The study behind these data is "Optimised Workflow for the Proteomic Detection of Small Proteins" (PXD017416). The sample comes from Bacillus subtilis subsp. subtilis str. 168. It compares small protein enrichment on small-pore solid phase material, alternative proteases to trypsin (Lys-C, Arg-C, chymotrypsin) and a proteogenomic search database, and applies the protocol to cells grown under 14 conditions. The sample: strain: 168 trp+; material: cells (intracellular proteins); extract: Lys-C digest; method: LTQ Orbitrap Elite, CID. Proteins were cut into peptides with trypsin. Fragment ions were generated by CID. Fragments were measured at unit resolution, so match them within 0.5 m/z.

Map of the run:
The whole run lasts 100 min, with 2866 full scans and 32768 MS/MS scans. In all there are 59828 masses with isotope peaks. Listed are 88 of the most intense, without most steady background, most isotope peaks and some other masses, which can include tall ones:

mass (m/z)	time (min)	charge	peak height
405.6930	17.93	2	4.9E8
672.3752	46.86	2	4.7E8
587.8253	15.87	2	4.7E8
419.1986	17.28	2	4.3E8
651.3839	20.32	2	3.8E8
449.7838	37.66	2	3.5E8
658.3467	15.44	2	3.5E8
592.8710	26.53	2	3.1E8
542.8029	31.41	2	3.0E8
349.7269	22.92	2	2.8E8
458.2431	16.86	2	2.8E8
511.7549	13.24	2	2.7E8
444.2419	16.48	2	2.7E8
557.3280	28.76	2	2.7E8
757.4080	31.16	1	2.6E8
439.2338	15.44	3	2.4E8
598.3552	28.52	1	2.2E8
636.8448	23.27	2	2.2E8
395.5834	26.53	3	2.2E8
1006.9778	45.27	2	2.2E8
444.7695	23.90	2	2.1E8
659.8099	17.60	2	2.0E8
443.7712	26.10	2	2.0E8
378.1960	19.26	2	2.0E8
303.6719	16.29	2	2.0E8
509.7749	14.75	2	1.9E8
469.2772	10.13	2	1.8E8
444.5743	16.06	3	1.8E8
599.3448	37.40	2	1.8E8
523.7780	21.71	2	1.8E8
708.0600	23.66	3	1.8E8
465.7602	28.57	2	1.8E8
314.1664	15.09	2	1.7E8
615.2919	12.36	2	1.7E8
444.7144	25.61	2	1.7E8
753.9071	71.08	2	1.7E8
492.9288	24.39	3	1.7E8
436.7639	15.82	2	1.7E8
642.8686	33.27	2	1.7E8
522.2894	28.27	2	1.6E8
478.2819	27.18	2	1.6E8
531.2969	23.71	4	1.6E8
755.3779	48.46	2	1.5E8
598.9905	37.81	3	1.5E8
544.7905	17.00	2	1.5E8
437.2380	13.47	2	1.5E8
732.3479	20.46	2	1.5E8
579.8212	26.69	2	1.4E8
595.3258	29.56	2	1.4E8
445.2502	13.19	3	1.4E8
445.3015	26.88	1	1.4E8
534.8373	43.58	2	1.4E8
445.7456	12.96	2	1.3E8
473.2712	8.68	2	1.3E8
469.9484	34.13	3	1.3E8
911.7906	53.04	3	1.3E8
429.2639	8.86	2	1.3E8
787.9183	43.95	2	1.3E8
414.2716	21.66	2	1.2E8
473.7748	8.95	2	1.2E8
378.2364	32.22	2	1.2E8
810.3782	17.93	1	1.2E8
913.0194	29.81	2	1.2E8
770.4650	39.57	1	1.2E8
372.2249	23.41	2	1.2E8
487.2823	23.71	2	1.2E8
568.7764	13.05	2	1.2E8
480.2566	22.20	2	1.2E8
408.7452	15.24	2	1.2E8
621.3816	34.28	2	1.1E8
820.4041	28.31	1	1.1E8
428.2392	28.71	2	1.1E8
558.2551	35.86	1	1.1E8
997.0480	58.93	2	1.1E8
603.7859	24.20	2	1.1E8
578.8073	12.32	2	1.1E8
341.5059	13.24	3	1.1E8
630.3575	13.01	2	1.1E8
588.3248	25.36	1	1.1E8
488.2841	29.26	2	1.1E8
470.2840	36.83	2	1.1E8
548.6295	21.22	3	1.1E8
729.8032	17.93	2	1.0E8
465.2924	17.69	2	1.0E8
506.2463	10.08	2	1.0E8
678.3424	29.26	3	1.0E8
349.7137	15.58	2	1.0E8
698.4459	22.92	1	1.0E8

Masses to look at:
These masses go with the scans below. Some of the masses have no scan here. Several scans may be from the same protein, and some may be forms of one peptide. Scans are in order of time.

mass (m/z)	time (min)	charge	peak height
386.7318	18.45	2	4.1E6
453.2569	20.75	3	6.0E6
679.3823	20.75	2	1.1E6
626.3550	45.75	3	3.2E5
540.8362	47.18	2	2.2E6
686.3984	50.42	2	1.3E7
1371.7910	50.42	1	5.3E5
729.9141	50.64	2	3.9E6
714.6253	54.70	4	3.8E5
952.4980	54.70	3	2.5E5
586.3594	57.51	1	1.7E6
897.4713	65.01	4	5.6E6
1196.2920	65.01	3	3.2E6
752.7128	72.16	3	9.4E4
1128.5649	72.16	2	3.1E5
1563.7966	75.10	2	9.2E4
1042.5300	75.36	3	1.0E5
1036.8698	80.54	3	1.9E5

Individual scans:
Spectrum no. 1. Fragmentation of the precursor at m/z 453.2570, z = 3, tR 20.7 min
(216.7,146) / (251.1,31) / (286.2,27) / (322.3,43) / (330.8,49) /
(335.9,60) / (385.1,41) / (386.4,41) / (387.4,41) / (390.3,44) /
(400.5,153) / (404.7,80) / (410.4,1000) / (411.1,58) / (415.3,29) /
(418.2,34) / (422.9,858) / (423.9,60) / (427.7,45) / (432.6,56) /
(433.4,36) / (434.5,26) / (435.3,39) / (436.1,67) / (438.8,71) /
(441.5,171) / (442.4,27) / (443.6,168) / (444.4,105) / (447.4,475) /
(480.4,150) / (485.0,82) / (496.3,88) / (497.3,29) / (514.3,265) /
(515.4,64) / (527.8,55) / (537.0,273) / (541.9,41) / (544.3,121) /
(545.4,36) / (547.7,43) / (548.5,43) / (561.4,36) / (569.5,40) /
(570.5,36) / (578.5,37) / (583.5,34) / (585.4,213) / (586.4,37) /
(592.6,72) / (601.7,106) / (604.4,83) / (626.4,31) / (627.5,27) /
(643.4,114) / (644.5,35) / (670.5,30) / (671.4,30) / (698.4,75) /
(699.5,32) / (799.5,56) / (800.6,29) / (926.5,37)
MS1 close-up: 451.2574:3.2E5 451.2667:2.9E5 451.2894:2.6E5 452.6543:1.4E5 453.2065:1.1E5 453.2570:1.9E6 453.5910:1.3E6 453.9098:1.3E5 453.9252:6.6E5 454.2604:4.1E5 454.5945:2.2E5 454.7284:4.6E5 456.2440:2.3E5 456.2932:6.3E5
Ions assigned: [(216.7, "y(3)++ +RTR"), (561.4, "y(4)+ +E"), (330.8, "y(5)++ +V"), (387.4, "y(6)++ +I"), (422.9, "y(7)++ +A"), (480.4, "y(8)++ +D"), (537.0, "y(9)++ +I"), (410.4, "y(10)+++ +R"), (286.2, "b(2)+ +ER"), (514.3, "b(4)+ +ID"), (585.4, "b(5)+ +A"), (698.4, "b(6)+ +I"), (926.5, "b(8)+ +VE"), (541.9, "b(9)++ +R"), (544.3, "y(4)-NH3+"), (643.4, "y(5)-NH3+"), (496.3, "b(4)-H2O+"), (447.4, "precursor-H2O+++"), (515.4, "b(4)+ 13C"), (545.4, "y(4)-NH3+ 13C"), (586.4, "b(5)+ 13C"), (644.5, "y(5)-NH3+ 13C"), (699.5, "b(6)+ 13C")]
Best match: ERIDAIVERTR
Estimated probability: 99%
From: Malate dehydrogenase (mdh, P49814)

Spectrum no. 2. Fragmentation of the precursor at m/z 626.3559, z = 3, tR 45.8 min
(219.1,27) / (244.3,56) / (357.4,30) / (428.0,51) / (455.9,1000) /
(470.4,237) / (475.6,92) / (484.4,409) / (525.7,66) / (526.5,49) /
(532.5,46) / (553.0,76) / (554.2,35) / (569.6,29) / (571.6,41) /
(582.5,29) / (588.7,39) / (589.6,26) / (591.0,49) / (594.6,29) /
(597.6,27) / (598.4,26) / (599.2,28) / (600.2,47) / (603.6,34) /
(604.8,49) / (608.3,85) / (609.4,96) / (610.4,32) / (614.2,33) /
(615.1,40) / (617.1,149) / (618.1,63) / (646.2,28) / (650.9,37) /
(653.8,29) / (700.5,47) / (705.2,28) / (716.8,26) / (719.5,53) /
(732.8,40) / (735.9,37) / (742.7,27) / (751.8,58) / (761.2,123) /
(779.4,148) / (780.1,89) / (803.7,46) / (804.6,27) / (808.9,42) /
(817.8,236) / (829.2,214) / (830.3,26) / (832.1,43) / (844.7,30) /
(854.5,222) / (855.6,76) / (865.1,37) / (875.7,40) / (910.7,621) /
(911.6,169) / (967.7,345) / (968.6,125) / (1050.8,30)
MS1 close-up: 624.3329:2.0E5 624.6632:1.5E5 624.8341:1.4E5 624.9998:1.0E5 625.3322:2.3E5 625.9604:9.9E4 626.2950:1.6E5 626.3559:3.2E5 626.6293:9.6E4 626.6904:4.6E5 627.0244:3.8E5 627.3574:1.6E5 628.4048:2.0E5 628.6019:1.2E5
Ions assigned: [(244.3, "y(2)+ +PK"), (357.4, "y(3)+ +I"), (470.4, "y(4)+ +L"), (571.6, "y(5)+ +T"), (700.5, "y(6)+ +E"), (910.7, "y(8)+ +PL"), (455.9, "y(8)++"), (569.6, "y(11)++ +GGI"), (854.5, "b(8)+"), (428.0, "b(8)++"), (967.7, "b(9)+ +I"), (484.4, "b(9)++"), (761.2, "b(14)++"), (817.8, "b(15)++ +I"), (779.4, "b(7)-H2O+"), (475.6, "b(9)-H2O++"), (855.6, "b(8)+ 13C"), (911.6, "y(8)+ 13C"), (968.6, "b(9)+ 13C")]
Best match: VRYSYAGGIPLETLIPK
Estimated probability: 99%
From: Malate dehydrogenase (mdh, P49814)

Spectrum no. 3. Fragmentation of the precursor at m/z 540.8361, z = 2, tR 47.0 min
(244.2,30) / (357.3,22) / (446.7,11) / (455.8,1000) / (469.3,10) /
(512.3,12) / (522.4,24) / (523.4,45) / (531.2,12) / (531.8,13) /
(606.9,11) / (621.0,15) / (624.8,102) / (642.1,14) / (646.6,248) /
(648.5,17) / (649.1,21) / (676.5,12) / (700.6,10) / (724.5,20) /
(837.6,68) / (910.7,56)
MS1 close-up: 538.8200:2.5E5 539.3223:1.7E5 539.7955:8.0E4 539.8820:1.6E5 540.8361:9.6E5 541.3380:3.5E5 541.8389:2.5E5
Compared with scan 2, the neutral mass is about 796.39 Da lighter. Shared peaks include that scan's y(2)+, y(3)+, y(8)+ and y(8)++.
Ions assigned: [(244.2, "y(2)+ +PK"), (357.3, "y(3)+ +I"), (910.7, "y(8)+"), (455.8, "y(8)++"), (724.5, "b(7)+"), (837.6, "b(8)+ +I")]
Best match: GIPLETLIPK
Estimated probability: 99%
From: Malate dehydrogenase (mdh, P49814)

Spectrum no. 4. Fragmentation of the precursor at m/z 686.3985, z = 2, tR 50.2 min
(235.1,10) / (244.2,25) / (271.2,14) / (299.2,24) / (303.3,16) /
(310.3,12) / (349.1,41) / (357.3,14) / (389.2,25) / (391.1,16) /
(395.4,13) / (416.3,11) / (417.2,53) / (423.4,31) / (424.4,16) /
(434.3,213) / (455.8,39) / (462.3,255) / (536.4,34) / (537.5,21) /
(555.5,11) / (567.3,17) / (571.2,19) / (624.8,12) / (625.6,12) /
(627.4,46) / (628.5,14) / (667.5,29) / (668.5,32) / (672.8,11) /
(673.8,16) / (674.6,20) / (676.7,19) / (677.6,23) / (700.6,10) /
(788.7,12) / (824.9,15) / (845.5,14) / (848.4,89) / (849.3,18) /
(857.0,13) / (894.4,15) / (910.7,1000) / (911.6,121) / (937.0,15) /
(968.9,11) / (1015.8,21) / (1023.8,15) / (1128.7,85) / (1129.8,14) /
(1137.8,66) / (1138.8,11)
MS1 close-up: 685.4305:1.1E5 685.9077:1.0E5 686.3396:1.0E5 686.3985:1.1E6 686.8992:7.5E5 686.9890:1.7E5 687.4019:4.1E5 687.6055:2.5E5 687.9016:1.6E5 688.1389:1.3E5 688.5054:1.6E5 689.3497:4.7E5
Against scan 3, the neutral mass is about 291.12 Da heavier. Shared peaks include scan 3's y(2)+, y(8)+ and y(8)++. Shifted by that mass: scan 3's b(7)+ to 1015.8 (b(10)+ here), b(8)+ to 1128.7 (b(11)+ here).
Ions assigned: [(244.2, "y(2)+ +PK"), (910.7, "y(8)+"), (455.8, "y(8)++"), (1137.8, "y(11)+ +GGI"), (349.1, "b(4)+"), (462.3, "b(5)+ +I"), (1015.8, "b(10)+"), (1128.7, "b(11)+ +I"), (434.3, "a(5)+"), (677.6, "precursor-H2O++"), (911.6, "y(8)+ 13C"), (1129.8, "b(11)+ 13C"), (1138.8, "y(11)+ 13C")]
Best match: YAGGIPLETLIPK
Estimated probability: 99%
From: Malate dehydrogenase (mdh, P49814)

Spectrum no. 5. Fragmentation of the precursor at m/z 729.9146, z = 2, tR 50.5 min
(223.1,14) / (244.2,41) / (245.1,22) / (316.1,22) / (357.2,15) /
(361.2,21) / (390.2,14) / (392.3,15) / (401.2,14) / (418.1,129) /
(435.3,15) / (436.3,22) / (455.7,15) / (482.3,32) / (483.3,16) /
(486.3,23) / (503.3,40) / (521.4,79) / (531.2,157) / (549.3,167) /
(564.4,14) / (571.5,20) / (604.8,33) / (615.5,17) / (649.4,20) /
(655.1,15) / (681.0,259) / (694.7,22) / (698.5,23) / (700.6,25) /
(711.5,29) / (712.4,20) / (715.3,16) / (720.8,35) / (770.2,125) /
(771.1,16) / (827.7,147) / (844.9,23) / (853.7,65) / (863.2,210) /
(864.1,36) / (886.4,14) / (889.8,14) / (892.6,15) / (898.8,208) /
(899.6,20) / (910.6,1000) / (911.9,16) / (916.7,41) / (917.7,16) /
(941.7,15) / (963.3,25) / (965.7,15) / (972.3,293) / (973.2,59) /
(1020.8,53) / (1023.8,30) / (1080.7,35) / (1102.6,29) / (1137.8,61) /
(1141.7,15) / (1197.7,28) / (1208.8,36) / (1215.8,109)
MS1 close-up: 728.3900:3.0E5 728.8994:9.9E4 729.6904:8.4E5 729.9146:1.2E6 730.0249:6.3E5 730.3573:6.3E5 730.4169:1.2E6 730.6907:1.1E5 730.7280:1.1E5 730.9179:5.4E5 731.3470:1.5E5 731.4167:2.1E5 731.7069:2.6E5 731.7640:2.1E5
Compared with scan 4, the neutral mass is about 87.03 Da heavier. Shared peaks include that scan's y(2)+, y(8)+ and y(11)+. Moved by the same mass: scan 4's b(4)+ to 436.3 (b(5)+ here), b(5)+ to 549.3 (b(6)+ here), b(10)+ to 1102.6 (b(11)+ here), b(11)+ to 1215.8 (b(12)+ here).
Ions assigned: [(244.2, "y(2)+ +PK"), (571.5, "y(5)+ +TLI"), (910.6, "y(8)+ +PLE"), (1023.8, "y(9)+ +I"), (1080.7, "y(10)+ +G"), (1137.8, "y(11)+ +G"), (1208.8, "y(12)+ +A"), (436.3, "b(5)+"), (549.3, "b(6)+ +I"), (1102.6, "b(11)+"), (1215.8, "b(12)+ +I"), (503.3, "y(9)-H2O++"), (361.2, "b(4)-H2O+"), (418.1, "b(5)-H2O+"), (531.2, "b(6)-H2O+"), (1197.7, "b(12)-H2O+"), (521.4, "a(6)+")]
Best match: SYAGGIPLETLIPK
Estimated probability: 99%
From: Malate dehydrogenase (mdh, P49814)

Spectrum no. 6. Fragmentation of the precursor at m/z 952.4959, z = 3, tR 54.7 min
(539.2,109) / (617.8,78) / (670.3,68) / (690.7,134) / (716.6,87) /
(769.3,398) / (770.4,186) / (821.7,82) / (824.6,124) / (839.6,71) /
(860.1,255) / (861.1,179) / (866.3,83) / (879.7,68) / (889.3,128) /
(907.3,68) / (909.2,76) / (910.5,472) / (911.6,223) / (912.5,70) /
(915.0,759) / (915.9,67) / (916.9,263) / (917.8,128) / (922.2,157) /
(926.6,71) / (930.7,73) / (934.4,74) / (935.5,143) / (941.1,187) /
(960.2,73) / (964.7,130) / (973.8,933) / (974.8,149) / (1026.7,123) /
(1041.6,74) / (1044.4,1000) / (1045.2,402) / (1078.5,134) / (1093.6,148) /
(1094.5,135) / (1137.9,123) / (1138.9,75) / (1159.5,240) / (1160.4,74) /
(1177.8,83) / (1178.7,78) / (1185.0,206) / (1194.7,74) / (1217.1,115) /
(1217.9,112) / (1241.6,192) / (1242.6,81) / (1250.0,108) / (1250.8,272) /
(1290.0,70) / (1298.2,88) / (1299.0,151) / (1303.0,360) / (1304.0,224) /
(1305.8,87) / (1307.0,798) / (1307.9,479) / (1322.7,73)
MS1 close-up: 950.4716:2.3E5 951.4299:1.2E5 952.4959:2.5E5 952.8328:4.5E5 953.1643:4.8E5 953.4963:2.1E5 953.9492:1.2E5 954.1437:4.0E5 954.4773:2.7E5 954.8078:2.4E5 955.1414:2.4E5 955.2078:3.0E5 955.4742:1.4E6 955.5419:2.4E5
Compared with scan 2, the neutral mass is about 978.42 Da heavier. The peaks in common include scan 2's y(8)+. Shifted by that mass, divided by the ion's charge: that scan's b(8)++ to 916.9 (b(18)++ here), b(9)++ to 973.8 (b(19)++ here), b(14)++ to 1250.0 (b(24)++ here), b(15)++ to 1307.0 (b(25)++ here).
Ions assigned: [(910.5, "y(8)+"), (1137.9, "y(11)+ +GGI"), (1044.4, "y(19)++"), (1093.6, "y(20)++ +V"), (1159.5, "y(21)++ +M"), (1217.1, "y(22)++ +D"), (1303.0, "y(24)++ +GD"), (539.2, "b(6)+"), (670.3, "b(7)+ +M"), (769.3, "b(8)+ +V"), (866.3, "b(9)+ +P"), (617.8, "b(12)++ +LVR"), (824.6, "b(15)++ +YSY"), (860.1, "b(16)++ +A"), (916.9, "b(18)++ +GG"), (973.8, "b(19)++ +I"), (1250.0, "b(24)++"), (1307.0, "b(25)++ +I"), (964.7, "b(19)-H2O++"), (1078.5, "b(11)+ or b(21)++"), (770.4, "b(8)+ 13C"), (911.6, "y(8)+ 13C"), (1138.9, "y(11)+ 13C")]
Best match: GGHGDDMVPLVRYSYAGGIPLETLIPK
Estimated probability: 99%
From: Malate dehydrogenase (mdh, P49814)

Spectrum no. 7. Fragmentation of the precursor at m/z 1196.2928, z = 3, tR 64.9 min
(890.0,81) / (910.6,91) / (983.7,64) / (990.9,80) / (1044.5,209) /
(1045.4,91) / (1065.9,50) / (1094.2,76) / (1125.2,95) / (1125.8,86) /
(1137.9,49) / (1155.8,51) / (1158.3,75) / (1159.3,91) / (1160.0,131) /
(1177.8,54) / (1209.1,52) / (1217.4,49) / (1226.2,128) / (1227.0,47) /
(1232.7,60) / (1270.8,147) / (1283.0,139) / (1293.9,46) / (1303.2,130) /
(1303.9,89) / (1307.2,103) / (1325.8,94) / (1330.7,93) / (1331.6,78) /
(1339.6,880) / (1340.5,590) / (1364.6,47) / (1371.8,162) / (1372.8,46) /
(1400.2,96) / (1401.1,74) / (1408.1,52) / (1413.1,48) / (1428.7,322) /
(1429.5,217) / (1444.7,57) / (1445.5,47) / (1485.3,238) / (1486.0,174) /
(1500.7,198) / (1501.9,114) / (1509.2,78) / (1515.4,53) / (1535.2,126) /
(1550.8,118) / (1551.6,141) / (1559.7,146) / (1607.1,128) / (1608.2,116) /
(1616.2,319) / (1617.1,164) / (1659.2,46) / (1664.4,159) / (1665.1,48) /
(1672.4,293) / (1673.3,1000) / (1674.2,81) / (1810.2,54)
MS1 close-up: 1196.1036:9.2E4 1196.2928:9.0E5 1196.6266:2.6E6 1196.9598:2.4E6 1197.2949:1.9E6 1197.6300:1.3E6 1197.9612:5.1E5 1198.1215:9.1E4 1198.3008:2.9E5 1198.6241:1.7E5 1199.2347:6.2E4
Compared with scan 6, this peptide measures about 731.39 Da heavier. Recurring here: scan 6's y(8)+, y(11)+, y(19)++, y(21)++ and y(24)++. Shifted by that mass, divided by the ion's charge: that scan's b(6)+ to 1270.8 (b(13)+ here), b(8)+ to 1500.7 (b(15)+ here), b(18)++ to 1283.0 (b(25)++ here), b(19)++ to 1339.6 (b(26)++ here), b(25)++ to 1672.4 (b(32)++ here).
Ions assigned: [(910.6, "y(8)+"), (1137.9, "y(11)+ +GGI"), (1371.8, "y(13)+ +YA"), (1044.5, "y(19)++"), (1159.3, "y(21)++ +MV"), (1303.2, "y(24)++ +GDD"), (1400.2, "y(26)++ +GH"), (1428.7, "y(27)++ +G"), (1125.2, "y(32)+++"), (1270.8, "b(13)+"), (1500.7, "b(15)+ +MV"), (1283.0, "b(25)++"), (1339.6, "b(26)++ +I"), (1559.7, "b(30)++"), (1616.2, "b(31)++ +L"), (1672.4, "b(32)++ +I"), (1293.9, "y(24)-H2O++"), (1372.8, "y(13)+ 13C"), (1501.9, "b(15)+ 13C")]
Best match: DVTGFVLGGHGDDMVPLVRYSYAGGIPLETLIPK
Estimated probability: 99%
From: Malate dehydrogenase (mdh, P49814)

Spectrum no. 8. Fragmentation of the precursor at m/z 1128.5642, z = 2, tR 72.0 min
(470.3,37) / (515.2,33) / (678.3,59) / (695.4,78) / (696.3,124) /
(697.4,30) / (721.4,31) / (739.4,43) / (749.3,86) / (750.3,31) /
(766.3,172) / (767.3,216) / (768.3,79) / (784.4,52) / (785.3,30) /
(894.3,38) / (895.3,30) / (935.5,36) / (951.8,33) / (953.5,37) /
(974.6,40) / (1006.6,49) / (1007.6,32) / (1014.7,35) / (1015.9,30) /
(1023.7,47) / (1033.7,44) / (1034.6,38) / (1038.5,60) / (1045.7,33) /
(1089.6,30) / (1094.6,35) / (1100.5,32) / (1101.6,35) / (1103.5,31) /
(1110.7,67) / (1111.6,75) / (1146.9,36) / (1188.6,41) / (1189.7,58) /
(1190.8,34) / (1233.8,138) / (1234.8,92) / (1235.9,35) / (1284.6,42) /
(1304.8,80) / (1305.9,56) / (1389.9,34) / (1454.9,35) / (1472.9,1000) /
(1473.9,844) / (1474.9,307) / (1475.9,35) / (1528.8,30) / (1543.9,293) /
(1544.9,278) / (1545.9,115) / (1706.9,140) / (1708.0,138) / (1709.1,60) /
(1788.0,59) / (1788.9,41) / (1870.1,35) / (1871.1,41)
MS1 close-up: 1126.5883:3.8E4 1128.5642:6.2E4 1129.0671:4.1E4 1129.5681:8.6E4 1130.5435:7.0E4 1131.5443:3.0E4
Ions assigned: [(1033.7, "y(9)+"), (1233.8, "y(11)+ +SL"), (1304.8, "y(12)+ +A"), (1472.9, "y(14)+ +PA"), (1543.9, "y(15)+ +A"), (1706.9, "y(16)+ +Y"), (1870.1, "y(17)+ +Y"), (1014.7, "y(19)++ +SA"), (784.4, "b(8)+"), (1023.7, "b(11)+ +PAA"), (1454.9, "y(14)-H2O+"), (695.4, "b(7)-H2O+"), (696.3, "b(7)-NH3+"), (766.3, "b(8)-H2O+"), (767.3, "b(8)-NH3+"), (935.5, "b(10)-NH3+"), (697.4, "b(7)-NH3+ 13C"), (768.3, "b(8)-NH3+ 13C"), (785.3, "b(8)+ 13C"), (1234.8, "y(11)+ 13C"), (1305.9, "y(12)+ 13C"), (1473.9, "y(14)+ 13C"), (1544.9, "y(15)+ 13C"), (1708.0, "y(16)+ 13C"), (1871.1, "y(17)+ 13C")]
Best match: GNGSAYYAPAASLTEMVEAILK
Estimated probability: 90%
From: Malate dehydrogenase (mdh, P49814)

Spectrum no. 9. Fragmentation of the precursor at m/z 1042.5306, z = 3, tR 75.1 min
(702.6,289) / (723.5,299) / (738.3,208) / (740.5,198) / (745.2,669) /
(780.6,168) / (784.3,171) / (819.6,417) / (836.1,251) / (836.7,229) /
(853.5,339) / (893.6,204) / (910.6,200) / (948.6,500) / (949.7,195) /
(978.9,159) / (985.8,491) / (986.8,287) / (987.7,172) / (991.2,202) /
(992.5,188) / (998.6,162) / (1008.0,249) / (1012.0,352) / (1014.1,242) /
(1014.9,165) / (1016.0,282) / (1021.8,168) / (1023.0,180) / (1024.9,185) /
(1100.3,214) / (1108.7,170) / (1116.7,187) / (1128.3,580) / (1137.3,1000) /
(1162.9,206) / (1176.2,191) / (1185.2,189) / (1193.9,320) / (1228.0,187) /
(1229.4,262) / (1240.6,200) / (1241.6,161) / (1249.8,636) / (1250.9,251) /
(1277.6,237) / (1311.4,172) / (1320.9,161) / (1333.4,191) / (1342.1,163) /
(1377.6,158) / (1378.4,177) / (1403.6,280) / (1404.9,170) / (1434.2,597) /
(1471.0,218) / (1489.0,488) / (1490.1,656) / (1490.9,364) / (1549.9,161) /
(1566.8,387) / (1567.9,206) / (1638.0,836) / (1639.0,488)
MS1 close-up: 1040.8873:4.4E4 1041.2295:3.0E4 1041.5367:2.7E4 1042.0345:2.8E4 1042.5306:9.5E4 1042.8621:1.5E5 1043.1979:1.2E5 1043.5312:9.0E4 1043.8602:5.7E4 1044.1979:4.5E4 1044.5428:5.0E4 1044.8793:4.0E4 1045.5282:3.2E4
Ions assigned: [(819.6, "y(7)+"), (948.6, "y(8)+ +E"), (1162.9, "y(10)+ +LT"), (1249.8, "y(11)+ +S"), (1320.9, "y(12)+ +A"), (1489.0, "y(14)+ +PA"), (745.2, "y(14)++"), (780.6, "y(15)++ +A"), (1108.7, "y(21)++"), (1137.3, "y(22)++ +G"), (1193.9, "y(23)++ +L"), (740.5, "b(8)+"), (853.5, "b(9)+ +L"), (910.6, "b(10)+ +G"), (1240.6, "b(14)+"), (702.6, "b(15)++ +Y"), (1566.8, "b(16)+ +Y"), (784.3, "b(16)++"), (1638.0, "b(17)+ +A"), (1377.6, "b(28)++"), (1434.2, "b(29)++ +I"), (723.5, "b(8)-NH3+"), (893.6, "b(10)-NH3+"), (949.7, "y(8)+ 13C"), (1241.6, "b(14)+ 13C"), (1250.9, "y(11)+ 13C"), (1567.9, "b(16)+ 13C"), (1639.0, "b(17)+ 13C")]
Best match: GGGEIVNLLGN(deam)GSAYYAPAASLTEM(ox)VEAILK
Estimated probability: 80%
From: Malate dehydrogenase (mdh, P49814), if the peptide is right

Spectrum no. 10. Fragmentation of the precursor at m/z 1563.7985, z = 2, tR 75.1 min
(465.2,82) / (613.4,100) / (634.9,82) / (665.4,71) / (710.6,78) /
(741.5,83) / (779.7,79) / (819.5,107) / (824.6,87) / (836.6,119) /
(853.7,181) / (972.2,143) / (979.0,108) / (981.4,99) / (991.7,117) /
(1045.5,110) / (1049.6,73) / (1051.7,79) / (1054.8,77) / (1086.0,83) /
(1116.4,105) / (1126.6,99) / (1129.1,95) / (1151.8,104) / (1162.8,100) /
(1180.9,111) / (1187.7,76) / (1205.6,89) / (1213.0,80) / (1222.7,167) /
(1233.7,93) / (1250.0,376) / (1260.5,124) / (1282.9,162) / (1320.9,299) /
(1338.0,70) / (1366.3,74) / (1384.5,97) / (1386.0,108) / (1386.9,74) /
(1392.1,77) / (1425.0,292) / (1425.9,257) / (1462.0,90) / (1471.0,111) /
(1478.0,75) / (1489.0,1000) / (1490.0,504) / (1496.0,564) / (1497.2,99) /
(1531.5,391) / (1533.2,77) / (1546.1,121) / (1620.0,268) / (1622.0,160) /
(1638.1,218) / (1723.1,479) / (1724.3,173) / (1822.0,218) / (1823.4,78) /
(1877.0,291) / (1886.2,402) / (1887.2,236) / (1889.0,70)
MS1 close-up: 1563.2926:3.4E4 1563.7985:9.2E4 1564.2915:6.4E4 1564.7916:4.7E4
Ions assigned: [(819.5, "y(7)+"), (1049.6, "y(9)+ +TE"), (1162.8, "y(10)+ +L"), (1250.0, "y(11)+ +S"), (1320.9, "y(12)+ +A"), (1392.1, "y(13)+ +A"), (1489.0, "y(14)+ +P"), (1723.1, "y(16)+ +YA"), (1886.2, "y(17)+ +Y"), (1478.0, "y(28)++"), (853.7, "b(9)+"), (1638.1, "b(17)+"), (1877.0, "b(20)+ +PAA"), (1471.0, "y(14)-H2O+"), (836.6, "b(9)-NH3+"), (1151.8, "b(13)-H2O+"), (1222.7, "b(14)-H2O+"), (1620.0, "b(17)-H2O+"), (1054.8, "a(12)+"), (1490.0, "y(14)+ 13C"), (1724.3, "y(16)+ 13C"), (1887.2, "y(17)+ 13C")]
Best match: GGGEIVNLLGN(deam)GSAYYAPAASLTEM(ox)VEAILK via the M+1 peak
Estimated probability: 70%
Other candidates: GGGEIVN(deam)LLGNGSAYYAPAASLTEM(ox)VEAILK via the M+1 peak, 15%
From: Malate dehydrogenase (mdh, P49814)

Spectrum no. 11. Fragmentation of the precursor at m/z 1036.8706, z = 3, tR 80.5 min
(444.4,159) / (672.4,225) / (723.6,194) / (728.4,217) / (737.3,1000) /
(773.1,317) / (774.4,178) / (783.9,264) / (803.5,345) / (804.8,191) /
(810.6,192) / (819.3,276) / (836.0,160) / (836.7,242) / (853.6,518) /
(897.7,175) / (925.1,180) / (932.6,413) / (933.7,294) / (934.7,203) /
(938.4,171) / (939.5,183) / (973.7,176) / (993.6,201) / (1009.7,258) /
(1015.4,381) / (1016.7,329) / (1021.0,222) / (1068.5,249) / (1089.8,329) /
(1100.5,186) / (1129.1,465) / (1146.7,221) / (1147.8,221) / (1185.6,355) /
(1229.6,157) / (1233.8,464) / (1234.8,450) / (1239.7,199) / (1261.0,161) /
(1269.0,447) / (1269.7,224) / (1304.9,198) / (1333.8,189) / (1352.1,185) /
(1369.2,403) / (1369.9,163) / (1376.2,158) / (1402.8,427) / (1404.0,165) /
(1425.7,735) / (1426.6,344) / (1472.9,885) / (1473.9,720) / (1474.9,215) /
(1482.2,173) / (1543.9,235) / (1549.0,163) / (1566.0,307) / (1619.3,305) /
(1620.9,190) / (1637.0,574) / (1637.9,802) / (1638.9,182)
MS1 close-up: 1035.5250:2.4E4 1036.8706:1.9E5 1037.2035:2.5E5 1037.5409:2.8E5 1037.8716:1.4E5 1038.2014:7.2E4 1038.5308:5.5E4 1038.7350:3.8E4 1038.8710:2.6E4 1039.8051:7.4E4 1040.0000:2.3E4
Compared with scan 8, this peptide measures about 852.48 Da heavier. The peaks in common include scan 8's y(11)+, y(12)+, y(14)+ and y(15)+. Moved by the same mass: scan 8's b(8)+ to 1637.0 (b(17)+ here).
Ions assigned: [(444.4, "y(4)+"), (803.5, "y(7)+ +MVE"), (932.6, "y(8)+ +E"), (1146.7, "y(10)+ +LT"), (1233.8, "y(11)+ +S"), (1304.9, "y(12)+ +A"), (1472.9, "y(14)+ +PA"), (737.3, "y(14)++"), (1543.9, "y(15)+ +A"), (1100.5, "y(21)++"), (1185.6, "y(23)++ +LG"), (853.6, "b(9)+"), (1239.7, "b(14)+"), (1402.8, "b(15)+ +Y"), (1566.0, "b(16)+ +Y"), (1637.0, "b(17)+ +A"), (819.3, "b(17)++"), (938.4, "b(20)++ +PAA"), (1269.0, "b(26)++"), (1425.7, "b(29)++ +EAI"), (1482.2, "b(30)++ +L"), (723.6, "b(8)-NH3+"), (933.7, "y(8)+ 13C"), (1234.8, "y(11)+ 13C"), (1404.0, "b(15)+ 13C"), (1473.9, "y(14)+ 13C")]
Best match: GGGEIVNLLGNGSAYYAPAASLTEMVEAILK
Estimated probability: 99%
From: Malate dehydrogenase (mdh, P49814)

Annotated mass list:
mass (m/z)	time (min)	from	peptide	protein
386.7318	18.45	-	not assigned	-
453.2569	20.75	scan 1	ERIDAIVERTR	mdh
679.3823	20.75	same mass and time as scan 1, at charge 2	ERIDAIVERTR	mdh
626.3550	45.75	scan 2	VRYSYAGGIPLETLIPK	mdh
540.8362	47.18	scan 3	GIPLETLIPK	mdh
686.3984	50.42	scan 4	YAGGIPLETLIPK	mdh
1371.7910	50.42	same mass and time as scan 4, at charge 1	YAGGIPLETLIPK	mdh
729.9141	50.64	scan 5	SYAGGIPLETLIPK	mdh
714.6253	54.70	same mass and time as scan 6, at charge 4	GGHGDDMVPLVRYSYAGGIPLETLIPK	mdh
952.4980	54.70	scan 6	GGHGDDMVPLVRYSYAGGIPLETLIPK	mdh
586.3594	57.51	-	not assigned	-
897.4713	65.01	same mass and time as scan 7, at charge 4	DVTGFVLGGHGDDMVPLVRYSYAGGIPLETLIPK	mdh
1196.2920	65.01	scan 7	DVTGFVLGGHGDDMVPLVRYSYAGGIPLETLIPK	mdh
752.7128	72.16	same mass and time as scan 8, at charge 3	GNGSAYYAPAASLTEMVEAILK	mdh
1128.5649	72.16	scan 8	GNGSAYYAPAASLTEMVEAILK	mdh
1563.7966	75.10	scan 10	GGGEIVNLLGN(deam)GSAYYAPAASLTEM(ox)VEAILK via the M+1 peak (uncertain)	mdh
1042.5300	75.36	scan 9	GGGEIVNLLGN(deam)GSAYYAPAASLTEM(ox)VEAILK (uncertain)	mdh, if the peptide is right
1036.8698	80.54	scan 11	GGGEIVNLLGNGSAYYAPAASLTEMVEAILK	mdh

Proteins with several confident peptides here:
- Scans 1, 2, 3, 4, 5, 6, 7, 8, 10 and 11: 9 peptides of Malate dehydrogenase (mdh, P49814). These scans cover residues 171-215 and 217-247 of its 312 residues. Scan 9 may belong here too.